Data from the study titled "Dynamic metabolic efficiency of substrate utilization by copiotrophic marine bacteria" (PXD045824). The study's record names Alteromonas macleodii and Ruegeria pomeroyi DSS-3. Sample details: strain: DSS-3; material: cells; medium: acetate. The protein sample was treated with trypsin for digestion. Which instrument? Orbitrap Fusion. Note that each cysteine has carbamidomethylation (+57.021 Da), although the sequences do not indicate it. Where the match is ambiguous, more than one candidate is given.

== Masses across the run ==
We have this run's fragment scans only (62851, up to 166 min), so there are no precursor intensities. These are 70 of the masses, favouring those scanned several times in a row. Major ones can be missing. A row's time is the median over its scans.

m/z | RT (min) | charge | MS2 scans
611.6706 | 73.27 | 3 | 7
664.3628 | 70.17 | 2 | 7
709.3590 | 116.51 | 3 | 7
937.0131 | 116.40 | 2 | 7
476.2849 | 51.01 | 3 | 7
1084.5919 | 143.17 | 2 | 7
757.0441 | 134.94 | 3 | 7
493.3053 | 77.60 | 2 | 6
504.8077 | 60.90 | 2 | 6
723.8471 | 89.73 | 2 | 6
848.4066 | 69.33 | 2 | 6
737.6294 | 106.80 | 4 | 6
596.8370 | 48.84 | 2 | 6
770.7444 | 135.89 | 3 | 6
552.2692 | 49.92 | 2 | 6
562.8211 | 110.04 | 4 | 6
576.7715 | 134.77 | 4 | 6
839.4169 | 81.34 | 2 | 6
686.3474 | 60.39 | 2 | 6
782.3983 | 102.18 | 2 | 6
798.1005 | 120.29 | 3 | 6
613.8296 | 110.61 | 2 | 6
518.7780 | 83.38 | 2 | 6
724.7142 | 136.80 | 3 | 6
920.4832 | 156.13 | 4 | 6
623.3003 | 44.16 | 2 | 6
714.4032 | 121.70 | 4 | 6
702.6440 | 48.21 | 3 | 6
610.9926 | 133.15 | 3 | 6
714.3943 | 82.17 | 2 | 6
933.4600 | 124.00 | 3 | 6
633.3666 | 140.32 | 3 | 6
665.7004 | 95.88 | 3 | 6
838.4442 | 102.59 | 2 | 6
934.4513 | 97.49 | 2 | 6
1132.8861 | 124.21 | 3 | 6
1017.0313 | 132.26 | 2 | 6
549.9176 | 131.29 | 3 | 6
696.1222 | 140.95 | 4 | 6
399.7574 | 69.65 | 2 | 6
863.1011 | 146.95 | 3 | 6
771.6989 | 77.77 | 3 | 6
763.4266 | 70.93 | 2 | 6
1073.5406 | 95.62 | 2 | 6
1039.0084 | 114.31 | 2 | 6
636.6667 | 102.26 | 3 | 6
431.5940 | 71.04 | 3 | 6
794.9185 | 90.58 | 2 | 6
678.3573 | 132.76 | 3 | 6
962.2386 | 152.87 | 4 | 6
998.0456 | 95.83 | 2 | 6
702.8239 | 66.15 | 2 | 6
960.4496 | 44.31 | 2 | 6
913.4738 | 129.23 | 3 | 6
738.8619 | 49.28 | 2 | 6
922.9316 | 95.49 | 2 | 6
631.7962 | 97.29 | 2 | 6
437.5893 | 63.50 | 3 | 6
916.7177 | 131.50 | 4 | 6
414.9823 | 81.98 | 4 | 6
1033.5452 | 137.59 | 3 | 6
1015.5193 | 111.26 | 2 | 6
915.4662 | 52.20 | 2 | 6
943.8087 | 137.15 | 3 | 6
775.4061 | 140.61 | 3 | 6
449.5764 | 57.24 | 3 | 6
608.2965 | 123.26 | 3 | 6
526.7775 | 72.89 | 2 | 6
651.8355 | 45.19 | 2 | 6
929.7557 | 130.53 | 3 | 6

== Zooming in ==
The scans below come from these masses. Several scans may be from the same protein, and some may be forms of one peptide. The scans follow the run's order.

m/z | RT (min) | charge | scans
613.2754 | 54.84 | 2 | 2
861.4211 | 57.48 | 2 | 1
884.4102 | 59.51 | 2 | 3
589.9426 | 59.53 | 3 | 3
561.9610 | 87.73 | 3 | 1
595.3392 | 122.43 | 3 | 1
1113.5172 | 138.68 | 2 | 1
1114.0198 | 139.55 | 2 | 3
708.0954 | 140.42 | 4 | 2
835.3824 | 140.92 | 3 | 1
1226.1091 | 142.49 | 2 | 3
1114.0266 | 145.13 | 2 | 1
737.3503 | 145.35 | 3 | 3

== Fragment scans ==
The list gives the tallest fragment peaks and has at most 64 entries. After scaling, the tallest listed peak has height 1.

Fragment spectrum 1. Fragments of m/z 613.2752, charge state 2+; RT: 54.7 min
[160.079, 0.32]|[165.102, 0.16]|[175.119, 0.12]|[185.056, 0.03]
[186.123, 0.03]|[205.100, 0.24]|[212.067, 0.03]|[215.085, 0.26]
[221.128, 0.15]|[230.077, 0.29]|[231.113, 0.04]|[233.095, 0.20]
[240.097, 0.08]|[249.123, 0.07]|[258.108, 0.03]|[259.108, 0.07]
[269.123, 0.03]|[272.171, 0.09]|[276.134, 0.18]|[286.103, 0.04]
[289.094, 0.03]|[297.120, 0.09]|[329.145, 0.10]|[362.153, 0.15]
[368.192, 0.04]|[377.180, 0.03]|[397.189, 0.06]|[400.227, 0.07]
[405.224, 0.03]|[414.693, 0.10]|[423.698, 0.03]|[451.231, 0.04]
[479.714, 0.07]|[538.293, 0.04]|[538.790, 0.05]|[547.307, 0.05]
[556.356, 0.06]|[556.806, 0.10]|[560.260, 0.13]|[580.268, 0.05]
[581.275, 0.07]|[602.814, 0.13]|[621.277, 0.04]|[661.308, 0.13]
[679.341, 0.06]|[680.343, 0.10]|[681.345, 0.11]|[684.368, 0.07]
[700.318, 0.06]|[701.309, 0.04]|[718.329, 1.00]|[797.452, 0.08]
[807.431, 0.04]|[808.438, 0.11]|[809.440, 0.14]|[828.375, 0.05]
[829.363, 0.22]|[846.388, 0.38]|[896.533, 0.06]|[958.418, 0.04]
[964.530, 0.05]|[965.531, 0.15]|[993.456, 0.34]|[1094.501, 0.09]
Peak identities: y2 (272.171), y3 (400.227), y4 (560.260), y5 (661.308), y6 (718.329), y7 (846.388), y7++ (423.698), y8 (993.456), y9 (1094.501), b2 (233.095), y6-H2O (700.318), y6-NH3 (701.309), y7-H2O (828.375), y7-NH3 (829.363), y7-H2O++ (414.693), b2-H2O (215.085), b3-H2O (362.153), a2 (205.100), internal-TF-CO (221.128), internal-TF-H2O (231.113), internal-TF (249.123), internal-FQ (276.134), internal-CQ (289.094), internal-TFQ (377.180)
Peptide call: MTFQGTCQRP
Match confidence: very strong, 99%
Source protein: Lipoprotein (SPO2776, Q5LPS3)
Likely interfering peptide: DNVVIHEGTLK, 2+, precursor 612.83. Ions: b2 (230.077), b3 (329.145), y5 (547.307), y6 (684.368), y7 (797.452)

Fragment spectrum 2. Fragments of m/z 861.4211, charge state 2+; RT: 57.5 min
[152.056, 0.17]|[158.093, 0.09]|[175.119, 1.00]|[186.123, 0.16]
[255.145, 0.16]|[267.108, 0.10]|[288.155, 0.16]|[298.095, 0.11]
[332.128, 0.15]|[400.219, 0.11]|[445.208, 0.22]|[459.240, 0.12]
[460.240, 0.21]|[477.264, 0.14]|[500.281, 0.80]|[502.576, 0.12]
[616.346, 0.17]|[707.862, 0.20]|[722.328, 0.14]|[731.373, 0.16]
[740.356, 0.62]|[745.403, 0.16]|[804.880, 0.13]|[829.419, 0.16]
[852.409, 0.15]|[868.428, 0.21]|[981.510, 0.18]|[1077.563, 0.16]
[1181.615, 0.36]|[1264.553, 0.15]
Peak identities: no assignments
Peptide call: unidentified

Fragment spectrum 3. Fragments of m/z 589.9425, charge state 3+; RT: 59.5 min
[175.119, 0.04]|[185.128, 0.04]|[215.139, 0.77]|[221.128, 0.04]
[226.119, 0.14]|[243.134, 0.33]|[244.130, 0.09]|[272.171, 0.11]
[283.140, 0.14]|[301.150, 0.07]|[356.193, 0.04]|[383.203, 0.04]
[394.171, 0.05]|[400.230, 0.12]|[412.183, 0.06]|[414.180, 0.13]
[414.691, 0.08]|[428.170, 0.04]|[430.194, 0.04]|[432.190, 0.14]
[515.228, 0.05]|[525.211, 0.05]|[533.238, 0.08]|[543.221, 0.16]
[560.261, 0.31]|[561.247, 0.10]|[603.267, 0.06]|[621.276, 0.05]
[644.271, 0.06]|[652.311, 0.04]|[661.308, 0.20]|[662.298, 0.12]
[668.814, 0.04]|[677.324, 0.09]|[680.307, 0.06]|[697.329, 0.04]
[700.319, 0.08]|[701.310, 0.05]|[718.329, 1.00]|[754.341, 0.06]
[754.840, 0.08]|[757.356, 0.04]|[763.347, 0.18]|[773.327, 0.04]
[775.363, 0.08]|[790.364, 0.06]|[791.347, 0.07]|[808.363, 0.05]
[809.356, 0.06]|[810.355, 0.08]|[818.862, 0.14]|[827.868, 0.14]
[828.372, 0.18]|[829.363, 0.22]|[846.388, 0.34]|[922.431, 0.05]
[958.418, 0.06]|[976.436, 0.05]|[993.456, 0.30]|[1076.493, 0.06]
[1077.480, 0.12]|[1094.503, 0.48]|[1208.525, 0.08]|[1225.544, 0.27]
Against scan 1, this peptide measures about 542.27 Da heavier. Shared peaks include that scan's y2, y3, y4, y5, y6, y7, y8 and y9. Moved by the same mass: that scan's b2 to 775.363 (b7 here).
Peak identities: y2 (272.171), y3 (400.230), y4 (560.261), y5 (661.308), y6 (718.329), y7 (846.388), y8 (993.456), y9 (1094.503), y10 (1225.544), y11++ (677.324), y13++ (763.347), y14++ (827.868), b2 (243.134), b7 (775.363), b8 (922.431), y3-NH3 (383.203), y6-H2O (700.319), y7-H2O (828.372), y7-NH3 (829.363), y7-H2O++ (414.691), y8-NH3 (976.436), y9-H2O (1076.493), y9-NH3 (1077.480), y10-NH3 (1208.525), y11-NH3++ (668.814), y13-H2O++ (754.341), y13-NH3++ (754.840), y14-H2O++ (818.862), b7-H2O (757.356), a2 (215.139), internal-DK (244.130), internal-GDK (301.150), internal-EGDK (430.194), internal-GDKM (432.190)
Peptide call: IEGDKMTFQGTCQRP
Match confidence: very strong, 99%
Source protein: Lipoprotein (SPO2776, Q5LPS3)

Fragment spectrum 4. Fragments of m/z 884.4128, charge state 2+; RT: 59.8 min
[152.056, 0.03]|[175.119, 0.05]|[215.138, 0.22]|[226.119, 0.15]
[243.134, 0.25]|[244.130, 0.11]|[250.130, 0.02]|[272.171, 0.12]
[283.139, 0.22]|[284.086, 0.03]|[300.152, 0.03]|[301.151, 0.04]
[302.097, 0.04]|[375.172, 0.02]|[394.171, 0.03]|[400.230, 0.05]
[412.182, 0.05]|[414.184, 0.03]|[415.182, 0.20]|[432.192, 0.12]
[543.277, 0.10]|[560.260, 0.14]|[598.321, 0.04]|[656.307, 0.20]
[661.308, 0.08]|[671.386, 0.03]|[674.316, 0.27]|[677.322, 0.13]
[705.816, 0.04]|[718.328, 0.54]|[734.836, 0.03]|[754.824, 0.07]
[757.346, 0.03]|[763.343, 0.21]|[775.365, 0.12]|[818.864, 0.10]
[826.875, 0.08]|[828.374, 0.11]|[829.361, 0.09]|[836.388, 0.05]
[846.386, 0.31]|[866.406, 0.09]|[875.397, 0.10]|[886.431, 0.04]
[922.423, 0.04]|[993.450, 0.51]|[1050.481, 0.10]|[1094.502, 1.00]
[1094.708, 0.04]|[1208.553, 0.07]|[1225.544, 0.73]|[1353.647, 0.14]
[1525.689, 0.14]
The same neutral mass as scan 3, in a different charge state and at about the same time. The peaks in common include scan 3's y5, y6, y7, y8, y9, y10, y11++ and y13++.
Peak identities: y2 (272.171), y3 (400.230), y4 (560.260), y5 (661.308), y6 (718.328), y7 (846.386), y8 (993.450), y9 (1094.502), y10 (1225.544), y11 (1353.647), y11++ (677.322), y12++ (734.836), y13 (1525.689), y13++ (763.343), b2 (243.134), b3 (300.152), b4 (415.182), b5 (543.277), b6 (674.316), b7 (775.365), b8 (922.423), b9 (1050.481), b11 (1208.553), b14++ (826.875), y7-H2O (828.374), y7-NH3 (829.361), y14-H2O++ (818.864), b6-H2O (656.307), b7-H2O (757.346), a2 (215.138), parent-H2O++ (875.397), internal-DK (244.130), internal-EGD-H2O (284.086), internal-GDK (301.151), internal-EGD (302.097), internal-DKM (375.172), internal-GDKM (432.192)
Peptide call: IEGDKMTFQGTCQRP
Match confidence: very strong, 99%
Source protein: Lipoprotein (SPO2776, Q5LPS3)

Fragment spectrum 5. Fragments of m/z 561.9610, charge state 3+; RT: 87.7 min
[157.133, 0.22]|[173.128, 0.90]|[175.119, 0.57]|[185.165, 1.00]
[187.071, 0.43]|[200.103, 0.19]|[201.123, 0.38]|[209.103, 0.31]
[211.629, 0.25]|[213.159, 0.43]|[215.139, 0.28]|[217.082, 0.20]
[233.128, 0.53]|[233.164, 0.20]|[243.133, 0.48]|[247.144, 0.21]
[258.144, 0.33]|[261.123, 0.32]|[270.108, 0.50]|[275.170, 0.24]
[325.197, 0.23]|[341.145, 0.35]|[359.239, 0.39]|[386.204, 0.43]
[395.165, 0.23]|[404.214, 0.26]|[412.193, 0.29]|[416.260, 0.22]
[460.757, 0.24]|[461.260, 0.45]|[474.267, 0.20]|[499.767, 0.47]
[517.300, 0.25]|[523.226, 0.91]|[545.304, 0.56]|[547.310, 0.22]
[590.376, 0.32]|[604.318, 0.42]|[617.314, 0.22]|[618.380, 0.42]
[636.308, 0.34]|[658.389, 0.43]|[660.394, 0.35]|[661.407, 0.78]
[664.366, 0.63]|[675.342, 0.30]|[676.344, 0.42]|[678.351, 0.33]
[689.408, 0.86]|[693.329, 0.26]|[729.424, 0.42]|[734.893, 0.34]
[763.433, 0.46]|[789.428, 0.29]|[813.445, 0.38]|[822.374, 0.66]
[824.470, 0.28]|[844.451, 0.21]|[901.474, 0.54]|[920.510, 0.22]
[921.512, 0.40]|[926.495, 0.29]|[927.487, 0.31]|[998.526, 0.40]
Peak identities: y2 (275.170), y3 (404.214), y4 (517.300), y5 (664.366), y6 (763.433), b2 (209.103), b4 (395.165), b5 (523.226), b6 (636.308), b7 (693.329), b8 (822.374), y2-NH3 (258.144), y3-H2O (386.204)
Peptide call: HAADQLGEVVFIEQK
Match confidence: very strong, 99%
Source protein: Glycine cleavage system H protein (gcvH-2, Q5LLG9)

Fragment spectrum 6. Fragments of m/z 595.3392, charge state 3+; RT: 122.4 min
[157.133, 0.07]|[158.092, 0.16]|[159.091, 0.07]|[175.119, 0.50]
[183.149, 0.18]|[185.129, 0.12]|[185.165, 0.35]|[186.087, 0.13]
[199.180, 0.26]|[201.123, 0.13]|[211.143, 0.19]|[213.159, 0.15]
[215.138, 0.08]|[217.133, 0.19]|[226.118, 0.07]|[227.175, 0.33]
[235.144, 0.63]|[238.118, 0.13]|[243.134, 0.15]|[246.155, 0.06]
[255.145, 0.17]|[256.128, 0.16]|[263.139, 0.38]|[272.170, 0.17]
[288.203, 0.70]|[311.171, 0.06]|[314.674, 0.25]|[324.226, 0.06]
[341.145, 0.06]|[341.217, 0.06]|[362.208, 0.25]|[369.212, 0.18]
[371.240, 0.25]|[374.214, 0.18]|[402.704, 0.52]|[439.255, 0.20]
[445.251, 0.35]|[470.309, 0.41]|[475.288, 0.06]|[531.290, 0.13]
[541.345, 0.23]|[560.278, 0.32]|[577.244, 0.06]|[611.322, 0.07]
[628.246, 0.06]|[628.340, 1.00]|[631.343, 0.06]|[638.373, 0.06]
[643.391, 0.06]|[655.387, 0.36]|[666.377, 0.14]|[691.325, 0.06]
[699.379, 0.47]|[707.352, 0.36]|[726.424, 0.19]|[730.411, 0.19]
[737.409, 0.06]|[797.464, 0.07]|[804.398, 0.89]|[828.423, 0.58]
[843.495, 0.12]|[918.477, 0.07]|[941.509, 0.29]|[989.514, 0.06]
Peak identities: y1 (175.119), y2 (288.203), y4 (531.290), y5 (628.340), y5++ (314.674), y6 (699.379), y7 (828.423), y8 (941.509), b2 (263.139), b3 (362.208), b4 (475.288), b7 (730.411), b8 (843.495), y1-NH3 (158.092), y5-NH3 (611.322), a2 (235.144), internal-AL-CO (157.133), internal-LP-CO (183.149), internal-AL (185.129), internal-LL-CO (199.180), internal-LP (211.143), internal-LE-CO (215.138), internal-PQ (226.118), internal-LL (227.175), internal-PSA-H2O (238.118), internal-LE (243.134), internal-PSA (256.128), internal-PQD (341.145), internal-LPSA (369.212)
Peptide call: YVVLPSALLEAPQDLR
Match confidence: strong, 90%
Source protein: Peptidase M56 domain-containing protein (SPO0615, Q5LVT0)
Likely interfering peptide: VLTVKDMMAAANAVVPR, 3+, precursor 595.99. Ions: b2 (213.159), y2 (272.170), y3 (371.240), y4 (470.309), y5 (541.345), y6 (655.387), y7 (726.424), y8 (797.464), b8 (918.477), b9 (989.514)

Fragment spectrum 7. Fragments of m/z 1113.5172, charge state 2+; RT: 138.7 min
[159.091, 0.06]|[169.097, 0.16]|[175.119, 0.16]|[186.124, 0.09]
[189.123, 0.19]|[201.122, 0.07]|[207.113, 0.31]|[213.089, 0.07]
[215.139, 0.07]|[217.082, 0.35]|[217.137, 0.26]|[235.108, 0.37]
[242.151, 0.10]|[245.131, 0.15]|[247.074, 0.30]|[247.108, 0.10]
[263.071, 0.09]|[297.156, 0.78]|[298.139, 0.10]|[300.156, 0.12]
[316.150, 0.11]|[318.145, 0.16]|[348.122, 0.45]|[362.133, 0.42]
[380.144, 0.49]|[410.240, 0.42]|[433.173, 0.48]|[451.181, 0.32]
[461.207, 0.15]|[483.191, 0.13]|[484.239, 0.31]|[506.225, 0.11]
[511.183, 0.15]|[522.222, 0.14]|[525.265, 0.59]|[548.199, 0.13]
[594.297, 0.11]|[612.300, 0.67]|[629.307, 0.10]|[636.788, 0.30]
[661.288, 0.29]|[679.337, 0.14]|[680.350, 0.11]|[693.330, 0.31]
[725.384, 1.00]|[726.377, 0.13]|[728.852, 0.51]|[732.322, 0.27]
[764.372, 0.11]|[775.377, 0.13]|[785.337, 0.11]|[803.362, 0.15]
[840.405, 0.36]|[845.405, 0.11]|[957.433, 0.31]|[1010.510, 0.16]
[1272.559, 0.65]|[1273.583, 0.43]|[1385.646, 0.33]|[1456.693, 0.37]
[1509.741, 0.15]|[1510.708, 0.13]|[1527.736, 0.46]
Peak identities: y2 (189.123), b2 (201.122), b3 (316.150), b5 (484.239), b6 (612.300), b7 (725.384), b8 (840.405), b10 (1010.510), b12 (1272.559), b13 (1385.646), b14 (1456.693), b15 (1527.736), b3-H2O (298.139), b6-H2O (594.297), b15-H2O (1509.741), b15-NH3 (1510.708), internal-PAQ (297.156), internal-DLA (300.156), internal-GLM(+15.99) (318.145), internal-TDM (348.122), internal-YTD-H2O (362.133), internal-YTD (380.144), internal-PAQL (410.240), internal-DGLM(+15.99) (433.173), internal-AYTD (451.181), internal-TDMI (461.207), internal-YTDM (511.183), internal-PAQLD (525.265)
Peptide call: LSDPAQLDGLM(+15.99)DLAAYTDMIG
Match confidence: very strong, 99%
Source protein: Glycine cleavage system H protein (gcvH-2, Q5LLG9)

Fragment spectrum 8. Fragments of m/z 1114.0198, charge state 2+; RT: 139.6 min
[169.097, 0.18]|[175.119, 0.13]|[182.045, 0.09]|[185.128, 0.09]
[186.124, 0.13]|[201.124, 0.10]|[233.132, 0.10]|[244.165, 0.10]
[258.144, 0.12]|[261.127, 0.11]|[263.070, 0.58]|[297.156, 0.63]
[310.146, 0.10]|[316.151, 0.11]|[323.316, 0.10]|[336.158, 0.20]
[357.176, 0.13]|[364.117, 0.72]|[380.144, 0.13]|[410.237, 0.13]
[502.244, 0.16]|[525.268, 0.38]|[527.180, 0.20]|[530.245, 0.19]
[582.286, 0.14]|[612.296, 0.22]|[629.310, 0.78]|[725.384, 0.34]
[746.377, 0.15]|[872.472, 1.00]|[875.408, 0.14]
Peak identities: y3 (336.158), b2 (201.124), b3 (316.151), b6 (612.296), b7 (725.384)
Peptide call: LSDPAQLDGLMDLAAYTDM(+15.99)IG isolated at M+1
Match confidence: moderate, 70%
Not ruled out: LSDPAQLDGLM(+15.99)DLAAYTDMIG isolated at M+1 - very weak, 10%
The site of the modification is ambiguous.
Source protein: Glycine cleavage system H protein (gcvH-2, Q5LLG9), if the peptide is right

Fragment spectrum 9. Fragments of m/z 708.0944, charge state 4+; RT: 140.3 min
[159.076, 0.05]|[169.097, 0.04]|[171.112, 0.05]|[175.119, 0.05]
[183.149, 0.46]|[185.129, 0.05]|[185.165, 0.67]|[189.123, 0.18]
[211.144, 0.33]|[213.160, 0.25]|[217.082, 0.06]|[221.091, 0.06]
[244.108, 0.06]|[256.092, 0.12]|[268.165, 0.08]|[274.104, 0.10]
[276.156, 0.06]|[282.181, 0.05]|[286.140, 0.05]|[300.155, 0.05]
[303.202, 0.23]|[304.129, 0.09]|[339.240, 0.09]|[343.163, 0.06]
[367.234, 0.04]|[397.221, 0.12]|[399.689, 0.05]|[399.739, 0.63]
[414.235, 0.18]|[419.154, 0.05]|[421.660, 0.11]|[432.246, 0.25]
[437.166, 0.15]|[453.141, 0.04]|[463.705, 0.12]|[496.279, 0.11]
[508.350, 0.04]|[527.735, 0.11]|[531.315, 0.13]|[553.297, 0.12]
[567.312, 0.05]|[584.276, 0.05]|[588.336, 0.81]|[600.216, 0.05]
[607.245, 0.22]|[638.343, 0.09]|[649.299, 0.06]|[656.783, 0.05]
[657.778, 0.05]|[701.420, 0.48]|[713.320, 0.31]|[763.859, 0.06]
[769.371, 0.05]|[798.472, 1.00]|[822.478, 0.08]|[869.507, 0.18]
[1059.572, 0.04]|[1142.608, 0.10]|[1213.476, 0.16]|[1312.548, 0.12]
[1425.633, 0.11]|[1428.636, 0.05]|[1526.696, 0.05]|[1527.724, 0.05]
Peak identities: no assignments
Peptide call: unknown

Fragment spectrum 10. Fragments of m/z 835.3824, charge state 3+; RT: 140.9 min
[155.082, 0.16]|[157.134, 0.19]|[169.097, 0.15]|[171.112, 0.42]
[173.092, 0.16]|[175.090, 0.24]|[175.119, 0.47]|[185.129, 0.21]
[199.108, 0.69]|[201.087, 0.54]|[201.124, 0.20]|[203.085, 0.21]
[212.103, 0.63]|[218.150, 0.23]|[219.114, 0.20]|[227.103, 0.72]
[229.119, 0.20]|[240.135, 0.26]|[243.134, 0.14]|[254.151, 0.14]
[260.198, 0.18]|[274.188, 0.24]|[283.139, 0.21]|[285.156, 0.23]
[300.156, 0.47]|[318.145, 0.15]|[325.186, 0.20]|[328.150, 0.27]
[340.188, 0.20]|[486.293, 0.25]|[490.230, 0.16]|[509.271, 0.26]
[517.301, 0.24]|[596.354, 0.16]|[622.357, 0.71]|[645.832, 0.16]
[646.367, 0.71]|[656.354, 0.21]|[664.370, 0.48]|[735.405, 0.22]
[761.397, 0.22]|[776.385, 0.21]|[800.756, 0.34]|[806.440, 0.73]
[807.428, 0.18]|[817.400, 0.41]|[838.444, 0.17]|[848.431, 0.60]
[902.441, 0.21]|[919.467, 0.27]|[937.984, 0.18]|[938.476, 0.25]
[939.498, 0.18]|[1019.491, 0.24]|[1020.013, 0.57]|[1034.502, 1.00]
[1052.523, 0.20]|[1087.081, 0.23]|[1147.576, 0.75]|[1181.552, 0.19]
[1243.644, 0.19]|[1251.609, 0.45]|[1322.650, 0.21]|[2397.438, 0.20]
Peak identities: no assignments
Peptide call: unknown
Several fragments fit a peptide of similar m/z: AMTDFASASAEVAAENMAAFAEVAK, 3+, precursor 835.05. Ions: b2 (203.085), y2 (218.150), y5 (517.301), y6 (664.370), y7 (735.405), y8 (806.440), y12 (1251.609)

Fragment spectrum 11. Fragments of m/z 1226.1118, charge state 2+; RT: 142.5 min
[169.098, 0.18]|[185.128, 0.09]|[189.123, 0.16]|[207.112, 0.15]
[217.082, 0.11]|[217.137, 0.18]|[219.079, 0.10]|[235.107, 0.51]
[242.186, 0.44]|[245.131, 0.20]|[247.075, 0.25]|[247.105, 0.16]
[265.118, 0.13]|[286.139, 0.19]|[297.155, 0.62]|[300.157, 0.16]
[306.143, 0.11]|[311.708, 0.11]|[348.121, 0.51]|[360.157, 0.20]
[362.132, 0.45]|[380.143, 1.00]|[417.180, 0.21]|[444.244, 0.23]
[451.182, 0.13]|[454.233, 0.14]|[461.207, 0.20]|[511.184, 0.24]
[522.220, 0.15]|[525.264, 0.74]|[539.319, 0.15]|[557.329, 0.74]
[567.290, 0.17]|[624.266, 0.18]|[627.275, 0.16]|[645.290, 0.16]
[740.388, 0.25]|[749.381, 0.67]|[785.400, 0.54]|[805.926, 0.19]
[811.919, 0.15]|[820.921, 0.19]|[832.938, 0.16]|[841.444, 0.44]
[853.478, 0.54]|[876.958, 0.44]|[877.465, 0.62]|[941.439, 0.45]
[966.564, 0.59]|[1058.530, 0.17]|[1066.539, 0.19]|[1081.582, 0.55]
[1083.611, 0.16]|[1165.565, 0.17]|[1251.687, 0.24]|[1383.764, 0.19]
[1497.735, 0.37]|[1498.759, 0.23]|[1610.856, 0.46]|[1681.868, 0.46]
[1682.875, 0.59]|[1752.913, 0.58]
Compared with scan 7, the neutral mass is about 225.19 Da heavier. Shared peaks include scan 7's y2. Moved by the same mass: scan 7's b12 to 1497.735 (b14 here), b13 to 1610.856 (b15 here), b14 to 1681.868 (b16 here), b15 to 1752.913 (b17 here).
Peak identities: y2 (189.123), b2 (242.186), b5 (557.329), b8 (853.478), b9 (966.564), b10 (1081.582), b12 (1251.687), b14 (1497.735), b14++ (749.381), b15 (1610.856), b15++ (805.926), b16 (1681.868), b16++ (841.444), b17 (1752.913), b17++ (876.958), b20++ (1066.539), y4-H2O (417.180), b5-H2O (539.319), b14-H2O++ (740.388), b16-NH3++ (832.938), internal-PA (169.098), internal-LA (185.128), internal-AY-CO (207.112), internal-TD (217.082), internal-LM-CO (217.137), internal-MD-CO (219.079), internal-AY (235.107), internal-LM (245.131), internal-MD (247.075), internal-YT-H2O (247.105), internal-YT (265.118), internal-LDG (286.139), internal-PAQ (297.155), internal-DLA (300.157), internal-AAY (306.143), internal-TDM (348.121), internal-LMD (360.157), internal-YTD-H2O (362.132), internal-YTD (380.143), internal-KLSD (444.244), internal-AYTD (451.182), internal-TDMI (461.207), internal-YTDM (511.184), internal-PAQLD (525.264), b17++ isotope (877.465), b16 isotope (1682.875)
Peptide call: IKLSDPAQLDGLMDLAAYTDMIG
Match confidence: very strong, 99%
Source protein: Glycine cleavage system H protein (gcvH-2, Q5LLG9)

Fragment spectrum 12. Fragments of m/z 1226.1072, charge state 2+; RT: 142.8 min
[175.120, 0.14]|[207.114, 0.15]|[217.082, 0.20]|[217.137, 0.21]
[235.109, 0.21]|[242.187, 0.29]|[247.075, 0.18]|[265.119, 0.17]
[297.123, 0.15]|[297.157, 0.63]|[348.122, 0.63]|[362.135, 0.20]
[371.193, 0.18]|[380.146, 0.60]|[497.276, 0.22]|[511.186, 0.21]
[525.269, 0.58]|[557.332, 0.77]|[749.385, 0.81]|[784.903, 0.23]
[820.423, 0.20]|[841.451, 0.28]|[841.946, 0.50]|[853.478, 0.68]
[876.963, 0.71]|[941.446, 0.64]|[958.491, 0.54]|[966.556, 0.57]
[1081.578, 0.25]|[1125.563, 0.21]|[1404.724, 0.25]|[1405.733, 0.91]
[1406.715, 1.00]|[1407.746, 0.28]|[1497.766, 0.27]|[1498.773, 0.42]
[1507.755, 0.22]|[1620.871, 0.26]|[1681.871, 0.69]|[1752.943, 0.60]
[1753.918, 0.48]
The same precursor as scan 11 and at about the same time. Recurring here: that scan's b9, b10, b14, b14++, b16, b16++, b17 and b17++.
Peak identities: b2 (242.187), b5 (557.332), b8 (853.478), b9 (966.556), b10 (1081.578), b14 (1497.766), b14++ (749.385), b16 (1681.871), b16++ (841.451), b17 (1752.943), b17++ (876.963), b18++ (958.491), internal-PAQ (297.157), internal-TDM (348.122), internal-YTD-H2O (362.135), internal-DLAA (371.193), internal-YTD (380.146), internal-YTDM (511.186), internal-PAQLD (525.269), b16++ isotope (841.946), b14 isotope (1498.773)
Peptide call: IKLSDPAQLDGLMDLAAYTDMIG
Match confidence: strong, 90%
Source protein: Glycine cleavage system H protein (gcvH-2, Q5LLG9)

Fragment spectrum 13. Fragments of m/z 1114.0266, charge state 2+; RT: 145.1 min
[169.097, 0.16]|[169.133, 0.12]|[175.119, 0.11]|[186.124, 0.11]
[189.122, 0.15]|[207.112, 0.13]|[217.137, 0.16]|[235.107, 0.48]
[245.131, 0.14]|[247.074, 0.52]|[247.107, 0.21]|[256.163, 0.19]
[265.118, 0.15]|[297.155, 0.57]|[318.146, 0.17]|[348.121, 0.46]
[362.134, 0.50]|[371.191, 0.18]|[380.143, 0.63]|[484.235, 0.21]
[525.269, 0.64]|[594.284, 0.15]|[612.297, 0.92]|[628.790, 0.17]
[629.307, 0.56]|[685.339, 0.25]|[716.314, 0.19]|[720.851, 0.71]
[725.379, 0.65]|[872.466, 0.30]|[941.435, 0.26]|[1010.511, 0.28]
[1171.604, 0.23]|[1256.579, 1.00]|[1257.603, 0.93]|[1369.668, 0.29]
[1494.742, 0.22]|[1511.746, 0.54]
Peak identities: y2 (189.122), b5 (484.235), b6 (612.297), b7 (725.379), b10 (1010.511), b12 (1256.579), b13 (1369.668), b15 (1511.746), y3-H2O (318.146), b6-H2O (594.284), internal-LAA (256.163), internal-PAQ (297.155), internal-YTD-H2O (362.134), internal-DLAA (371.191), internal-YTD (380.143)
Peptide call: LSDPAQLDGLMDLAAYTDM(+15.99)IG isolated at M+1
Match confidence: strong, 90%
Source protein: Glycine cleavage system H protein (gcvH-2, Q5LLG9)

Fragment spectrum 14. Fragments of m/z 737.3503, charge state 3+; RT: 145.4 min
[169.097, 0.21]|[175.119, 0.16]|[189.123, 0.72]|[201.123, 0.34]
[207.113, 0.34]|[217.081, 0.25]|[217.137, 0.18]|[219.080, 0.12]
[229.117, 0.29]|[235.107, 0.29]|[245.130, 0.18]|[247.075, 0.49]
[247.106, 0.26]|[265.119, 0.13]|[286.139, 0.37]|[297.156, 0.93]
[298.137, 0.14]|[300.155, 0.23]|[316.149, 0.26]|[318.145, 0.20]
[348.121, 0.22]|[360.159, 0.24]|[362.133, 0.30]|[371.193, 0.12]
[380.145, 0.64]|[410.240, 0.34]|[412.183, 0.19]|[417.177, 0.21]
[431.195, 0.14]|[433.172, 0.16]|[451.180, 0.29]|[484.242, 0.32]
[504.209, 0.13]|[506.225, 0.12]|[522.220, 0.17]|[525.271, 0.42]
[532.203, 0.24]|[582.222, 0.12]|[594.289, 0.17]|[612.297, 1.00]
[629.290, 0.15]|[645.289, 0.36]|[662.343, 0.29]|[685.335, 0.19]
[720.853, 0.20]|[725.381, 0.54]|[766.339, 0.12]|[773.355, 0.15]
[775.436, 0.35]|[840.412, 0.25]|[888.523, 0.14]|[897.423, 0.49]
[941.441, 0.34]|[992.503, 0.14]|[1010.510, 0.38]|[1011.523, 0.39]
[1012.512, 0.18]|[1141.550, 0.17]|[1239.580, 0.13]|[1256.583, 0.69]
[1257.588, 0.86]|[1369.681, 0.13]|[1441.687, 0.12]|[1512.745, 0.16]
Against scan 7, this peptide measures about 15.99 Da lighter. Shared peaks include scan 7's b2, b3, b5, b6, b7, b8, b10 and y2. Moved by the same mass: that scan's b12 to 1256.583, b13 to 1369.681.
Peak identities: y2 (189.123), b2 (201.123), b3 (316.149), b5 (484.242), b6 (612.297), b7 (725.381), b8 (840.412), b9 (897.423), b10 (1010.510), b11 (1141.550), b12 (1256.583), b13 (1369.681), y4-H2O (417.177), b3-H2O (298.137), b6-H2O (594.289), b10-H2O (992.503), internal-LDG (286.139), internal-PAQ (297.156), internal-DLA (300.155), internal-TDM (348.121), internal-LMD (360.159), internal-YTD-H2O (362.133), internal-DLAA (371.193), internal-YTD (380.145), internal-PAQL (410.240), internal-DPAQ (412.183), internal-MDLA (431.195), internal-AYTD (451.180), b12 isotope (1257.588)
Peptide call: LSDPAQLDGLMDLAAYTDMIG
Match confidence: very strong, 99%
Source protein: Glycine cleavage system H protein (gcvH-2, Q5LLG9)

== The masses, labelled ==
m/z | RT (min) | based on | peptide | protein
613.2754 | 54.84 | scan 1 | MTFQGTCQRP | Lipoprotein (Q5LPS3)
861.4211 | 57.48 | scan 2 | unknown | -
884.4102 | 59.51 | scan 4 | IEGDKMTFQGTCQRP | Lipoprotein (Q5LPS3)
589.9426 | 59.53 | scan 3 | IEGDKMTFQGTCQRP | Lipoprotein (Q5LPS3)
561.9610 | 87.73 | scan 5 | HAADQLGEVVFIEQK | gcvH-2
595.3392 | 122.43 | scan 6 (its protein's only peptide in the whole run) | YVVLPSALLEAPQDLR | Peptidase M56 domain-containing protein (Q5LVT0) (rests on one peptide)
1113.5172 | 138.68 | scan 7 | LSDPAQLDGLM(+15.99)DLAAYTDMIG | gcvH-2
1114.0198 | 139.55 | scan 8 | LSDPAQLDGLMDLAAYTDM(+15.99)IG isolated at M+1 (uncertain) | gcvH-2, if the peptide is right
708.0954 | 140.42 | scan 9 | unknown | -
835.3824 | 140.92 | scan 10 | unknown | -
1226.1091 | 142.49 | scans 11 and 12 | IKLSDPAQLDGLMDLAAYTDMIG | gcvH-2
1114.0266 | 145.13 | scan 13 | LSDPAQLDGLMDLAAYTDM(+15.99)IG isolated at M+1 | gcvH-2
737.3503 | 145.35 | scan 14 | LSDPAQLDGLMDLAAYTDMIG | gcvH-2

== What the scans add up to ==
- Scans 1, 3 and 4: 2 peptides of Lipoprotein (SPO2776, Q5LPS3). These scans cover residues 113-127 of its 127 residues.
- Scans 5, 7, 11, 12, 13 and 14: 3 peptides of Glycine cleavage system H protein (gcvH-2, Q5LLG9). These scans cover residues 26-40 and 99-121 of its 121 residues. Scan 8 may belong here too.